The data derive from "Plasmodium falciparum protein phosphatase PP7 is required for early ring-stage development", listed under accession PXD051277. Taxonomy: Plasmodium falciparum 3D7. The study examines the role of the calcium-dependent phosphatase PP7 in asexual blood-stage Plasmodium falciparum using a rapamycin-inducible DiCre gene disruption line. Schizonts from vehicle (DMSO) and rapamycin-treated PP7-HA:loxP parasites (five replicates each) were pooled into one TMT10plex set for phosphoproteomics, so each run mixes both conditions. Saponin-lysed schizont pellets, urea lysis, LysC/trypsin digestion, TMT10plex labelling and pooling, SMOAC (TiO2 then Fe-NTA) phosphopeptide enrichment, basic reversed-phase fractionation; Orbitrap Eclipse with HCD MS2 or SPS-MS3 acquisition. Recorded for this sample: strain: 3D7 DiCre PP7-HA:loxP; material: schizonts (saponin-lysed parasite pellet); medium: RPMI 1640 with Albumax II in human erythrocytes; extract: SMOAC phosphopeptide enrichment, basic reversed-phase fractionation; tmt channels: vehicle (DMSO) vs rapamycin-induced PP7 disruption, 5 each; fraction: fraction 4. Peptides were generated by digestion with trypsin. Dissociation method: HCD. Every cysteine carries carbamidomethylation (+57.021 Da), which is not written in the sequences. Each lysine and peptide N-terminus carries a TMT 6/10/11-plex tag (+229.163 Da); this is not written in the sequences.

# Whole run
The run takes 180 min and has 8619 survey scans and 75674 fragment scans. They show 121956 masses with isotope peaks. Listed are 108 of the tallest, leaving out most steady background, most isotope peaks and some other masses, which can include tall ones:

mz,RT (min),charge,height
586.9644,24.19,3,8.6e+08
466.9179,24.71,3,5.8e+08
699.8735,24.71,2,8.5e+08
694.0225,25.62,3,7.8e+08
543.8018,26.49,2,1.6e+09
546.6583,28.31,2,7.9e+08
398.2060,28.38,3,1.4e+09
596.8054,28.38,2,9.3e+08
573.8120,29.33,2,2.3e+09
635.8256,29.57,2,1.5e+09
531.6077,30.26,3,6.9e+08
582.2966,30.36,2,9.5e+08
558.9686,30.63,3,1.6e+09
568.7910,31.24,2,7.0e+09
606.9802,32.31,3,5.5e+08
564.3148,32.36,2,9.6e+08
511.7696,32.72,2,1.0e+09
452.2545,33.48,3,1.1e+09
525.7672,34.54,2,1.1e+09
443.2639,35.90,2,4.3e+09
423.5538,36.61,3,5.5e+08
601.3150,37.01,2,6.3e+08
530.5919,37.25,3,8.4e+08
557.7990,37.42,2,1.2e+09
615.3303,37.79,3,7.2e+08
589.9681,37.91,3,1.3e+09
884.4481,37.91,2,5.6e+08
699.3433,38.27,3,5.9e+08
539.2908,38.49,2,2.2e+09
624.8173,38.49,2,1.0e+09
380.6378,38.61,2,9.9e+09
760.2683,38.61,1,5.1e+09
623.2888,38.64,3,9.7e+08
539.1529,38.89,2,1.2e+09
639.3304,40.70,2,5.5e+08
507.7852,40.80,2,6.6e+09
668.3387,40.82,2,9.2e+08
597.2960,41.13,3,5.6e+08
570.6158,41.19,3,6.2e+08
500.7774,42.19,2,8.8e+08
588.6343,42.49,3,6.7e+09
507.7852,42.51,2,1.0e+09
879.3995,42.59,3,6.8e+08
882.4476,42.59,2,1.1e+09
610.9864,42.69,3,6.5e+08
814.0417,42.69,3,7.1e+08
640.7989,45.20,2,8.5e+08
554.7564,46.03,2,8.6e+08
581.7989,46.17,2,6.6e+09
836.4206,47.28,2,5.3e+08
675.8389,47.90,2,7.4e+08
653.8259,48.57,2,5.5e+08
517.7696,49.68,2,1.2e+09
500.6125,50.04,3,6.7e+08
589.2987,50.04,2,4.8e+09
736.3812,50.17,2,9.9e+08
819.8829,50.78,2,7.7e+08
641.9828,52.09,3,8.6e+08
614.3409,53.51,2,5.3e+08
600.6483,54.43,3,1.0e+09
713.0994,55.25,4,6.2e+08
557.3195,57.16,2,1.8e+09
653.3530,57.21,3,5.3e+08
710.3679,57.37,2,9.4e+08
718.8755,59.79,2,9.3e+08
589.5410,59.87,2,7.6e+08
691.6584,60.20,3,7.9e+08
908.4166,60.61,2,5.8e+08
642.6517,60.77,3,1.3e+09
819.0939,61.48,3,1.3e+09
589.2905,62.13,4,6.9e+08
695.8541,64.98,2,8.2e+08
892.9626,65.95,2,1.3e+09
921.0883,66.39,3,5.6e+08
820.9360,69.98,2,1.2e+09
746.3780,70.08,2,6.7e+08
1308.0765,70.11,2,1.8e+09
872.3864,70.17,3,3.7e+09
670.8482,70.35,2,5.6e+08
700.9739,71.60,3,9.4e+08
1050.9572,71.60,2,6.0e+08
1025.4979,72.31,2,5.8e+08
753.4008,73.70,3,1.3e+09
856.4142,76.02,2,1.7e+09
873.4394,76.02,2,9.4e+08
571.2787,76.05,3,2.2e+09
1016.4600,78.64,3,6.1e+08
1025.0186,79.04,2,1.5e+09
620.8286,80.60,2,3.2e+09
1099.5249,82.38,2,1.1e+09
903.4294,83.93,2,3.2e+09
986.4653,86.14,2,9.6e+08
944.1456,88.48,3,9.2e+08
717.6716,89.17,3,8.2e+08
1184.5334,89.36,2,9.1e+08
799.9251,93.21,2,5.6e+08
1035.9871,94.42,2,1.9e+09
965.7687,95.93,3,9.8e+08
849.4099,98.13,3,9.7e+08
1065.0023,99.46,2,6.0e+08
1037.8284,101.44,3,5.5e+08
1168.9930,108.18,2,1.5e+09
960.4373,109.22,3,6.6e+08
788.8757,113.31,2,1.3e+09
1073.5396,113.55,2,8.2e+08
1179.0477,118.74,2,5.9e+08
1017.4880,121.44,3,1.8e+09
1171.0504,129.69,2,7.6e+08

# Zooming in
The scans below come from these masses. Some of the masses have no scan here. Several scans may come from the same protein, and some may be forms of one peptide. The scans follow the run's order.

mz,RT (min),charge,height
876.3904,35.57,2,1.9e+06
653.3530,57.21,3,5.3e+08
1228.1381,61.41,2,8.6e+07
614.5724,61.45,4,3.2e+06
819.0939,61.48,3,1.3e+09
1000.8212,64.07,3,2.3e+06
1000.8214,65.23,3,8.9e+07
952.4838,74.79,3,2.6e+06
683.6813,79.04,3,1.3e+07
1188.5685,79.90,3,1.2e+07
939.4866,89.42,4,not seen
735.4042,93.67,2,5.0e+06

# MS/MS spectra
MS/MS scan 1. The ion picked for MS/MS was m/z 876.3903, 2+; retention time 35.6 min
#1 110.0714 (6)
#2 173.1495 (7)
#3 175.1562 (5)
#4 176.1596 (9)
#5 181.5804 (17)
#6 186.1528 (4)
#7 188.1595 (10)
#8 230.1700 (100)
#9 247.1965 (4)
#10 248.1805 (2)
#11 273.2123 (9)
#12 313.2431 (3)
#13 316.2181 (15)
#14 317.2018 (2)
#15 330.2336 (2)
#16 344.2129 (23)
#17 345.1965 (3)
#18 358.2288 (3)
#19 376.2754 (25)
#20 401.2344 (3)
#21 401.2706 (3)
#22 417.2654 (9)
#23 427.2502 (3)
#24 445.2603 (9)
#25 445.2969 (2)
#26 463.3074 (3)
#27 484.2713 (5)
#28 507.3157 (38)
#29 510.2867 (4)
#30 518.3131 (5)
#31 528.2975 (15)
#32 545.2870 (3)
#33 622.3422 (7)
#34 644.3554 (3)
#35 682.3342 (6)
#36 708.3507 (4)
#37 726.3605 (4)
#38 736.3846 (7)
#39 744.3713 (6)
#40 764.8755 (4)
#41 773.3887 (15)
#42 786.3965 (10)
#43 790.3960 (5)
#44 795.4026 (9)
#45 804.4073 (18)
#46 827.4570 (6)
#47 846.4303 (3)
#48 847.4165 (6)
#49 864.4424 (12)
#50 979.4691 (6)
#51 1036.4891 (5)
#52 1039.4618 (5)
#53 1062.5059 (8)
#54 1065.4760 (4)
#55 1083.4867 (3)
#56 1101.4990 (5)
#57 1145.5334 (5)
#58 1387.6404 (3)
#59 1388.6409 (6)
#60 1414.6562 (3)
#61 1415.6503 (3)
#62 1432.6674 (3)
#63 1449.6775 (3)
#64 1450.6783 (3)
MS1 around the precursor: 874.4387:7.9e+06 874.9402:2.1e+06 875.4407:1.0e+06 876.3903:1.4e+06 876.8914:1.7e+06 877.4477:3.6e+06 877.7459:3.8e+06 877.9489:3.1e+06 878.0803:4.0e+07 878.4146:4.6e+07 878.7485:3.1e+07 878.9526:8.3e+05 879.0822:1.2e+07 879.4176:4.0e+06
Explained peaks:
230.1700 whole tag
507.3157 y2+
376.2754 y1+
344.2129 b1+
528.2975 b3-H3PO4+
316.2181 a1+
864.4424 y5+
445.2603 b2+
417.2654 a2+
1062.5059 y7-CH4SO+
736.3846 y4+
622.3422 y3+
979.4691 y6+
847.4165 y5-NH3+
427.2502 b2-H2O+
846.4303 y5-H2O+
ID: NTT(+79.97)M(+15.99)DQNDMK [secure]

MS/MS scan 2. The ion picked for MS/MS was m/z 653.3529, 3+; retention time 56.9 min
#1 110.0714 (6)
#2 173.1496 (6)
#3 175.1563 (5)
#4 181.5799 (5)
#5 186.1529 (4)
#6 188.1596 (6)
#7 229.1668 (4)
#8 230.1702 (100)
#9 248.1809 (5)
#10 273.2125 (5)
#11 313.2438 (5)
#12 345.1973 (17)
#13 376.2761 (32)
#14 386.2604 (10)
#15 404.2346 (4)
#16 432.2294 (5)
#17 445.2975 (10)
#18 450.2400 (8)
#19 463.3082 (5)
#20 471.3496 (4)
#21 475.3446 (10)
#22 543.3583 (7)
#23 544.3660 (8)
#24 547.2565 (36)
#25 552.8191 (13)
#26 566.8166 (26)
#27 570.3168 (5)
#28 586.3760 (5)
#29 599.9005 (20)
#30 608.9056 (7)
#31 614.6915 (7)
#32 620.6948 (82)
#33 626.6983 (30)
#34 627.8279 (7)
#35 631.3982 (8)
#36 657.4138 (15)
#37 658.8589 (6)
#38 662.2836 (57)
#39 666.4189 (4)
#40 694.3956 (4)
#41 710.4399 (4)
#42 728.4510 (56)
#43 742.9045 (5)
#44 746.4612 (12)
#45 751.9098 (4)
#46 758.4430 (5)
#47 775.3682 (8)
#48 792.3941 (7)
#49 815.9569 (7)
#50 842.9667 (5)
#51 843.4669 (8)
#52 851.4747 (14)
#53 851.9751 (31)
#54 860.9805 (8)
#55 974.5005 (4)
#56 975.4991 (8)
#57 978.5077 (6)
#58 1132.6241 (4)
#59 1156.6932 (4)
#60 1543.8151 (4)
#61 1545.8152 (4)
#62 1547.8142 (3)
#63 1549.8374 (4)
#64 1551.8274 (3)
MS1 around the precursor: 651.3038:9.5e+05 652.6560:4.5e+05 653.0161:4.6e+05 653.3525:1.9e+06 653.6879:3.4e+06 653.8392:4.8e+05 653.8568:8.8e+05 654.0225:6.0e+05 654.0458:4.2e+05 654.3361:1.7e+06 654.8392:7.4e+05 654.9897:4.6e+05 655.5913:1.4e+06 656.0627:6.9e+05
Explained peaks:
230.1702 whole tag
620.6948 prec-H3PO4+++
662.2836 b4+
728.4510 y5-H3PO4+
547.2565 b3+
376.2761 y1+
566.8166 b6++
599.9005 y7-H3PO4++
345.1973 b1+
657.4138 y8-H3PO4++
445.2975 y2-H3PO4+
631.3982 y4-H3PO4+
544.3660 y3-H3PO4+
775.3682 b5+
543.3583 y6-H3PO4++
658.8589 b8++
758.4430 y10-H3PO4++
432.2294 b2+
586.3760 int DIK
742.9045 b10-H3PO4++
471.3496 int IK
404.2346 a2+
1132.6241 b6+
ID: DSDDIKPSVS(+79.97)K [favoured]; alternatively DSDDIKPS(+79.97)VSK [outside chance]
The fragments leave the site open.

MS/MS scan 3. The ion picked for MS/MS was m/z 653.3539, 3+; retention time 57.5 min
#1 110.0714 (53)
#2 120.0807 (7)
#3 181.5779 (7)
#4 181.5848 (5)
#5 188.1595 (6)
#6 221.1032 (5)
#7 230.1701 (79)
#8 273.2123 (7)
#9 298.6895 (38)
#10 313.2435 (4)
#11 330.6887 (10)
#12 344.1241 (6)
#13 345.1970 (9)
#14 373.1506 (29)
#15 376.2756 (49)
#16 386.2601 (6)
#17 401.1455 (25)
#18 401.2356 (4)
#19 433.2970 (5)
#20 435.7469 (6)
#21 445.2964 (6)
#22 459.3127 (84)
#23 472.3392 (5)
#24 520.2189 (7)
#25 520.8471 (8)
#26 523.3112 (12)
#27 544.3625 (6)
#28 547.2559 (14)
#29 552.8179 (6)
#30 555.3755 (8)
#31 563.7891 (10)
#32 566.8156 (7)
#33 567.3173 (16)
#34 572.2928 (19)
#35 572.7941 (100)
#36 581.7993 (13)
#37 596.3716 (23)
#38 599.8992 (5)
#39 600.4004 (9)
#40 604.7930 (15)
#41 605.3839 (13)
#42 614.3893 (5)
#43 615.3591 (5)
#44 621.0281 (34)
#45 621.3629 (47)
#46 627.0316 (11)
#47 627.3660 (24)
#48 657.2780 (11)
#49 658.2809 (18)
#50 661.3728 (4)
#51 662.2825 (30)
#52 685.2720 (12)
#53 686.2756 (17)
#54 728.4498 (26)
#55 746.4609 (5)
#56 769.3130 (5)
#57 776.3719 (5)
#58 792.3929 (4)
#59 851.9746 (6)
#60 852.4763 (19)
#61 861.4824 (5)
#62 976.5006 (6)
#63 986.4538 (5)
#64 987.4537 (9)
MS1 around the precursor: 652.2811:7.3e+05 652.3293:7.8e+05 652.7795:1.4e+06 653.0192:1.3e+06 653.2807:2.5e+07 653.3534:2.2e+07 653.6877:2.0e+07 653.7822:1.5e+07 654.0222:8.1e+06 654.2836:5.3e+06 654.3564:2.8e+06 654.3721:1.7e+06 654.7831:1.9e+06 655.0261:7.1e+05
Explained peaks:
230.1701 whole tag
376.2756 y1+
662.2825 b4+
728.4498 y5-H3PO4+
547.2559 b3+
345.1970 b1+
566.8156 b6++
544.3625 y3-H3PO4+
445.2964 y2-H3PO4+
599.8992 y7-H3PO4++
ID: DSDDIKPSVS(+79.97)K [favoured]; alternatively DSDDIKPS(+79.97)VSK [outside chance]
The fragments leave the site open.

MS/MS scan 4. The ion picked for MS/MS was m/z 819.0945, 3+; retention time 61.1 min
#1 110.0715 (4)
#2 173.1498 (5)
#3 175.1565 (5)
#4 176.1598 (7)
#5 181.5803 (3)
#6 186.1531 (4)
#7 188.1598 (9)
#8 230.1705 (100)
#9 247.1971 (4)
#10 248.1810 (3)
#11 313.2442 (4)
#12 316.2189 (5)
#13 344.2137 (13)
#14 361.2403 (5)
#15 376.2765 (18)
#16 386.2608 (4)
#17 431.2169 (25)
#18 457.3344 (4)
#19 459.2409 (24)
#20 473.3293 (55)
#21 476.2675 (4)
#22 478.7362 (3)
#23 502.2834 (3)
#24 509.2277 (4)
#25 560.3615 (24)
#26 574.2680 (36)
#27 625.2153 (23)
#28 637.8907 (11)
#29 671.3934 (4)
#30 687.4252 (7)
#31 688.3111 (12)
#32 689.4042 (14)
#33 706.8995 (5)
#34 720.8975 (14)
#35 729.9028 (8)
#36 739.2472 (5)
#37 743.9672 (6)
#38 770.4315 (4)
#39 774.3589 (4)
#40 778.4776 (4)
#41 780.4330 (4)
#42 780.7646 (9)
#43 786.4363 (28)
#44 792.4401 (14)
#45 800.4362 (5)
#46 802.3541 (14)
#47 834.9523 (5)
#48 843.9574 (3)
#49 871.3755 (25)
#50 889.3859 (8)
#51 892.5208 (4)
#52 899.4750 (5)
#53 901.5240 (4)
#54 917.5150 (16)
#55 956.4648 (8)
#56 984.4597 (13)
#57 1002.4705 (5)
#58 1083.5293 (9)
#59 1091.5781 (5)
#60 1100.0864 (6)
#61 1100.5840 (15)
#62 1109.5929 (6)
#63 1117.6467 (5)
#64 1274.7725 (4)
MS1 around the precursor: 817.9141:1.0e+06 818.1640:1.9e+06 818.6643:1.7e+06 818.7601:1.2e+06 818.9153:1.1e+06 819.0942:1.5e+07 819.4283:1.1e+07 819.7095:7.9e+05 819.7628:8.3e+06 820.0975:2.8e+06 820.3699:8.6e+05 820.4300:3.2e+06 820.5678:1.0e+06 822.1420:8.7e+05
Explained peaks:
230.1705 whole tag
473.3293 y2+
574.2680 b3+
786.4363 prec-H3PO4+++
871.3755 b6-H3PO4+
459.2409 b2+
560.3615 y3+
376.2765 y1+
917.5150 y6+
802.3541 b5+
689.4042 y4+
720.8975 b9-H3PO4++
344.2137 b1+
984.4597 b7-H3PO4+
688.3111 b4+
637.8907 y7++
1083.5293 b8-H3PO4+
687.4252 y8++
743.9672 y9++
800.4362 y5-H2O+
899.4750 b12-H3PO4++
834.9523 b11-H3PO4++
316.2189 a1+
1274.7725 y7+
457.3344 int VK
892.5208 y12-H3PO4++
774.3589 a5+
671.3934 y4-H2O+
770.4315 b10-H3PO4++
778.4776 y10-H3PO4++
ID: NDDNNS(+79.97)IVKVEESPK [secure]

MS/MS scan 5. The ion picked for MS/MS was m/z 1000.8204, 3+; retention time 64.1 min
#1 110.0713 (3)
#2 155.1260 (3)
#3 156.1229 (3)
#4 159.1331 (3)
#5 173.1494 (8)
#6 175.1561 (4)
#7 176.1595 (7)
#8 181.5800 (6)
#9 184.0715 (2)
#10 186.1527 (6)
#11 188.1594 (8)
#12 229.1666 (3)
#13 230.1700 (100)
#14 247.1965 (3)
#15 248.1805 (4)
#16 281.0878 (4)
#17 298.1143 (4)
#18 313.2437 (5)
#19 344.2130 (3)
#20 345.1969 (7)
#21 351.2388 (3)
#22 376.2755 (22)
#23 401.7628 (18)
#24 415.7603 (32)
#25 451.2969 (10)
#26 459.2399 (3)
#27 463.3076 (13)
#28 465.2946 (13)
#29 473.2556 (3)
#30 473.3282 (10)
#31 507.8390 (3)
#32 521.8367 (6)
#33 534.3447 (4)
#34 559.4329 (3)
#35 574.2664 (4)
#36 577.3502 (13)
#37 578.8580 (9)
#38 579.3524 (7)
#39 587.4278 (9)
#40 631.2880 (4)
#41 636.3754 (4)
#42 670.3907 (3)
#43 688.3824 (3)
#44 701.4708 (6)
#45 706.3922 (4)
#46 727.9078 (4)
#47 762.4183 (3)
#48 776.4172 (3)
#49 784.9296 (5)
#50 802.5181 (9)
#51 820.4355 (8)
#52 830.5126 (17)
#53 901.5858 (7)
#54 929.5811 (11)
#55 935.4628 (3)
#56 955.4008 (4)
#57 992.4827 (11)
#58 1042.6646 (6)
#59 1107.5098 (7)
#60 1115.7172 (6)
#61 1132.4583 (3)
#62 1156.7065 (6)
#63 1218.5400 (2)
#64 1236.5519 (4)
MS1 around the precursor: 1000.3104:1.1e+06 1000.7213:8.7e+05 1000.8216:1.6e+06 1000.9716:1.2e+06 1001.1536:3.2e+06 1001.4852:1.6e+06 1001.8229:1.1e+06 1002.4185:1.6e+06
Explained peaks:
230.1700 whole tag
415.7603 b3++
376.2755 y1+
830.5126 b3+
465.2946 b4++
463.3076 y2+
577.3502 y3+
929.5811 b4+
992.4827 y7+
802.5181 a3+
587.4278 b1+
578.8580 b6++
820.4355 y5+
1107.5098 y8+
901.5858 a4+
521.8367 b5++
1042.6646 b5+
701.4708 b2+
1156.7065 b6+
706.3922 y4+
1236.5519 y9+
351.2388 b2++
559.4329 a1+
688.3824 y4-H2O+
670.3907 b8-H3PO4++
935.4628 y6+
1218.5400 y9-H2O+
ID: KNEVLNNS(+79.97)NNVEDGDNENSK [secure]

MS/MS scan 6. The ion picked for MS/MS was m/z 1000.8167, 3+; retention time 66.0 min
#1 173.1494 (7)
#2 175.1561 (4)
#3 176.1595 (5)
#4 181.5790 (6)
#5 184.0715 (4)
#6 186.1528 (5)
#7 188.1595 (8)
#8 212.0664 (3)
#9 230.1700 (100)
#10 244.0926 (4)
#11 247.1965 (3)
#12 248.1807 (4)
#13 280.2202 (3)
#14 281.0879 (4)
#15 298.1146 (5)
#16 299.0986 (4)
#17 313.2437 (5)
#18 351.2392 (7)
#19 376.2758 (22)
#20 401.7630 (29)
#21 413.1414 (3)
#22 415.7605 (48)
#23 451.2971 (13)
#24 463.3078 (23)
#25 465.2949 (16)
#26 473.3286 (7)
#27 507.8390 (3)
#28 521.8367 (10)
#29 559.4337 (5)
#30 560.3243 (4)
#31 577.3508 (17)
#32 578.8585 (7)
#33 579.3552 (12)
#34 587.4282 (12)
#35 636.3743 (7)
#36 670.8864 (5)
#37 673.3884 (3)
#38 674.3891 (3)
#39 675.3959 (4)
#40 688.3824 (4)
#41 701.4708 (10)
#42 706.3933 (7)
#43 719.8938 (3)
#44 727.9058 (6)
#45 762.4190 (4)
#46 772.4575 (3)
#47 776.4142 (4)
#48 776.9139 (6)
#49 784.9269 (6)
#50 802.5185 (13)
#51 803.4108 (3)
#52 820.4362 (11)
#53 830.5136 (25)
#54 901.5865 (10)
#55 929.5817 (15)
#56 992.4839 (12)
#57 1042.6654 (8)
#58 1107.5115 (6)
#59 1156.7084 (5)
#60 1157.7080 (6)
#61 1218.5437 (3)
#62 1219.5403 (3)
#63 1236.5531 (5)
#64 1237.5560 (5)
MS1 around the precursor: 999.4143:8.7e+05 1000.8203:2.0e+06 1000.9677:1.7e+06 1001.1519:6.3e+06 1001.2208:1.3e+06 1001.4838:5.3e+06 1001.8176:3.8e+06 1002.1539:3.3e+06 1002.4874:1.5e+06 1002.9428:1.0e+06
Same precursor as scan 5, but 2 min later. The peaks in common include scan 5's y1+, y2+, y3+, y4+, y5+, y7+, y8+ and y9+.
Explained peaks:
230.1700 whole tag
415.7605 b3++
830.5136 b3+
463.3078 y2+
376.2758 y1+
577.3508 y3+
465.2949 b4++
929.5817 b4+
802.5185 a3+
587.4282 b1+
992.4839 y7+
820.4362 y5+
521.8367 b5++
701.4708 b2+
901.5865 a4+
1042.6654 b5+
578.8585 b6++
351.2392 b2++
706.3933 y4+
1107.5115 y8+
1157.7080 b6+ 13C
1237.5560 y9+ 13C
1156.7084 b6+
1236.5531 y9+
559.4337 a1+
560.3243 y3-NH3+
688.3824 y4-H2O+
244.0926 int NE
1219.5403 y9-H2O+ 13C
1218.5437 y9-H2O+
803.4108 y5-NH3+
ID: KNEVLNNS(+79.97)NNVEDGDNENSK [probable]

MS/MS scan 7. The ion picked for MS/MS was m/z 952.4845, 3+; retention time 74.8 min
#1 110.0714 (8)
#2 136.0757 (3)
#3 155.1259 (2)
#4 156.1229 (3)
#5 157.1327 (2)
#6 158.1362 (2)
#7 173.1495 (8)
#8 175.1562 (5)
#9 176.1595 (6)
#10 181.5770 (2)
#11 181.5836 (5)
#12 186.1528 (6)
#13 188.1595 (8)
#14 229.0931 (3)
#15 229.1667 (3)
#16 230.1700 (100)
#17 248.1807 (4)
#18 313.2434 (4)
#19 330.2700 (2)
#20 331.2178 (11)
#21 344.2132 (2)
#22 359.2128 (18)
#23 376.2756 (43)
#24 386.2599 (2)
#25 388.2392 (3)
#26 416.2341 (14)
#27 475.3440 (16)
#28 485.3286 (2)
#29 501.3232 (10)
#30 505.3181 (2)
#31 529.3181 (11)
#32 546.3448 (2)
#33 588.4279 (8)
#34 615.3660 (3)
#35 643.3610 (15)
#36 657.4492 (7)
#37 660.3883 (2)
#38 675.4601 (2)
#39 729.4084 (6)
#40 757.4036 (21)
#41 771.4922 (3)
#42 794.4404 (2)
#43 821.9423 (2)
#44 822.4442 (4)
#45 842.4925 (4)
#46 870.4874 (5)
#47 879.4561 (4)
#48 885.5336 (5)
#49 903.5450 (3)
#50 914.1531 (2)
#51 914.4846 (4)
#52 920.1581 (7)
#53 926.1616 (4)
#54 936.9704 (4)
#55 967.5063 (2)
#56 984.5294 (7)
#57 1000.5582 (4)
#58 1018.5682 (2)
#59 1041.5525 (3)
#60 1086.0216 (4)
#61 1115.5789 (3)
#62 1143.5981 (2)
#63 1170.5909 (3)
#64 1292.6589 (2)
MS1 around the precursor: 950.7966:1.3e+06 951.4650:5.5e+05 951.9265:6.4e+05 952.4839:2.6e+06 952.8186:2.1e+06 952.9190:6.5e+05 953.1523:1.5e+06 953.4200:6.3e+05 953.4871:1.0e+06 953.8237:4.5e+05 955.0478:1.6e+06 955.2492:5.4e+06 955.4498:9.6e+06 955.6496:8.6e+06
Explained peaks:
230.1700 whole tag
376.2756 y1+
757.4036 b5+
359.2128 b1+
475.3440 y2+
643.3610 b4+
416.2341 b2+
331.2178 a1+
529.3181 b3+
501.3232 a3+
588.4279 y3+
657.4492 y4-H3PO4+
984.5294 b7+
729.4084 a5+
870.4874 b6+
885.5336 y6-H3PO4+
936.9704 b13++
879.4561 b12++
1000.5582 y7-H3PO4+
842.4925 a6+
822.4442 b11++ 13C
1115.5789 y8-H3PO4+
615.3660 a4+
1170.5909 b9+
771.4922 y5-H3PO4+
229.0931 int NN
1041.5525 b8+
388.2392 a2+
821.9423 b11++
794.4404 y10-H3PO4++
967.5063 b7-NH3+
ID: EGLNNINGEKN(+0.98)DDNNS(+79.97)IVK [probable]

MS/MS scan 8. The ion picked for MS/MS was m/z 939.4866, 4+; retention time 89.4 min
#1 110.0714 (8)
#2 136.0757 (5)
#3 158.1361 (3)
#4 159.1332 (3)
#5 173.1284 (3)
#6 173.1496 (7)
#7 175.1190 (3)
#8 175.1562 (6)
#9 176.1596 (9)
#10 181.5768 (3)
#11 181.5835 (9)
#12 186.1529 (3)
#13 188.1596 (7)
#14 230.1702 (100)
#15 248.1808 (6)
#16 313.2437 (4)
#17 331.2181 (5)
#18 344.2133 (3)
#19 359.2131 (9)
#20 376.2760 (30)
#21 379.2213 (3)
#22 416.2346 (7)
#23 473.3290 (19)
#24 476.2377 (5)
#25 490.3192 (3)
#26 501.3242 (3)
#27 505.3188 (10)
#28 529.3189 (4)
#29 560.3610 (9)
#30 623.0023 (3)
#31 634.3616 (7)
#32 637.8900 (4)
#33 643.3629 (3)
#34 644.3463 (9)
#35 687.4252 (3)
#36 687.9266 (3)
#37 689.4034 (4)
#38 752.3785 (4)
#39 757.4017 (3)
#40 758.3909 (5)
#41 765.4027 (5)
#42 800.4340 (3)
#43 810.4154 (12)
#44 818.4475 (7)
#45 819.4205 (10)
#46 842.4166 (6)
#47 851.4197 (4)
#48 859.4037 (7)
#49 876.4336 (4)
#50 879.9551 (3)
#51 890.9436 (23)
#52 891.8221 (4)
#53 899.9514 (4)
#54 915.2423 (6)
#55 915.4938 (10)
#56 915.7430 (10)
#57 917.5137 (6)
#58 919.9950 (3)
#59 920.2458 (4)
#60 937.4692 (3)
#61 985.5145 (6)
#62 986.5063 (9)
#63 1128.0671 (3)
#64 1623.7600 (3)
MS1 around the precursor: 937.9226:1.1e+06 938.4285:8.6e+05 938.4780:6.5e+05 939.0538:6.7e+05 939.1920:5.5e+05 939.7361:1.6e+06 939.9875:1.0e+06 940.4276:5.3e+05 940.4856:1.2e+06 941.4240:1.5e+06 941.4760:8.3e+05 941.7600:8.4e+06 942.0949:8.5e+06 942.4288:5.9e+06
Explained peaks:
230.1702 whole tag
376.2760 y1+
473.3290 y2+
560.3610 y3+
359.2131 b1+
416.2346 b2+
818.4475 y5+
917.5137 y6+
985.5145 b7+
331.2181 a1+
529.3189 b3+
689.4034 y4+
637.8900 y7++
501.3242 a3+
757.4017 b5+
643.3629 b4+
687.9266 y8++ 13C
687.4252 y8++
800.4340 y5-H2O+
ID: EGLNNIN(+0.98)GEKNDDNNS(+79.97)IVKVEESPK selected as M+1 [uncertain]; alternatively EGLN(+0.98)NINGEKNDDNNS(+79.97)IVKVEESPK selected as M+1 [outside chance]; alternatively EGLNN(+0.98)INGEKNDDNNS(+79.97)IVKVEESPK selected as M+1 [outside chance]

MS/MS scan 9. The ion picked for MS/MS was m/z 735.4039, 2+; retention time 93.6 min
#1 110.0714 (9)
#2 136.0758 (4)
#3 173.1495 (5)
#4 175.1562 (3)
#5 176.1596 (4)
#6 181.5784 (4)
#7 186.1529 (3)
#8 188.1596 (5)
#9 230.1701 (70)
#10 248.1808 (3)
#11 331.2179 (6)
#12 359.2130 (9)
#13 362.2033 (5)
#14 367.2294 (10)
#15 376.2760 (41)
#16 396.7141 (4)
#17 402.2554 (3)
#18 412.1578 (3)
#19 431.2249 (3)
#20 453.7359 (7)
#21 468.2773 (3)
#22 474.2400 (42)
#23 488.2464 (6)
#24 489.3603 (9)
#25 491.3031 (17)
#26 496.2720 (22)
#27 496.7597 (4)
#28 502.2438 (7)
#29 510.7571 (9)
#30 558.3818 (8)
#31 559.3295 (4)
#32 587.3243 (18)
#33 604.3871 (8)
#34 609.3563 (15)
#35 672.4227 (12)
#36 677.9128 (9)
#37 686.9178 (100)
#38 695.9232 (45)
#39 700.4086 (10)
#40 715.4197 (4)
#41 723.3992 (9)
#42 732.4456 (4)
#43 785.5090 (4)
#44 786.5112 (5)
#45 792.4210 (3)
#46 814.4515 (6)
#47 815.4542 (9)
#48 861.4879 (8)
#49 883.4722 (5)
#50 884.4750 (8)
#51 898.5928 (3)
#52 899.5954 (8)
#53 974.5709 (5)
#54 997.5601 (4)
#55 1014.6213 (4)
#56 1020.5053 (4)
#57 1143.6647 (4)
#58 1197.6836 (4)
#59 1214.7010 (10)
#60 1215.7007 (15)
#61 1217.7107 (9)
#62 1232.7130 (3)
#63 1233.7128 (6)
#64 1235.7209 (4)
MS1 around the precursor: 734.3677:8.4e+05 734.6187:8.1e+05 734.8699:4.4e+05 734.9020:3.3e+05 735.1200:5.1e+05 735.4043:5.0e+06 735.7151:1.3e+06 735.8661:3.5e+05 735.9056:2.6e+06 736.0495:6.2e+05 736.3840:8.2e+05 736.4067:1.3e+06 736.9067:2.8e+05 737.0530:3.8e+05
Explained peaks:
230.1701 whole tag
474.2400 b2+
376.2760 y1+
587.3243 b3+
672.4227 y4-H3PO4+
700.4086 b4+
359.2130 b1+
489.3603 y2+
558.3818 y3-H3PO4+
814.4515 b5+
331.2179 a1+
559.3295 a3+
785.5090 y5-H3PO4+
898.5928 y6-H3PO4+
ID: EDLINS(+79.97)LK [secure]

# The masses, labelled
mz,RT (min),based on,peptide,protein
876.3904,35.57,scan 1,NTT(+79.97)M(+15.99)DQNDMK,ATP4
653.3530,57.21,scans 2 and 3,DSDDIKPSVS(+79.97)K (site uncertain),ATP4
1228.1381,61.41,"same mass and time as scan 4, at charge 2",NDDNNS(+79.97)IVKVEESPK,ATP4
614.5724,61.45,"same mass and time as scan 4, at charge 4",NDDNNS(+79.97)IVKVEESPK,ATP4
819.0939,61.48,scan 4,NDDNNS(+79.97)IVKVEESPK,ATP4
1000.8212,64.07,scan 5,KNEVLNNS(+79.97)NNVEDGDNENSK,ATP4
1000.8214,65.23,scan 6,KNEVLNNS(+79.97)NNVEDGDNENSK,ATP4
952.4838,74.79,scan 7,EGLNNINGEKN(+0.98)DDNNS(+79.97)IVK,ATP4
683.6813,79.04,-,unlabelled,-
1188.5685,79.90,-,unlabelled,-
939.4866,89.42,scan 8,EGLNNIN(+0.98)GEKNDDNNS(+79.97)IVKVEESPK selected as M+1 (uncertain),ATP4
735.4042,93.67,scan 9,EDLINS(+79.97)LK,ATP4

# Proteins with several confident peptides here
- Scans 1, 2, 3, 4, 5, 6, 7, 8 and 9: 7 peptides of P-type sodium-transporting ATPase4 (ATP4, A0A143ZZK9). These scans cover residues 19-37, 44-53, 62-81 and 88-112 of its 1264 residues.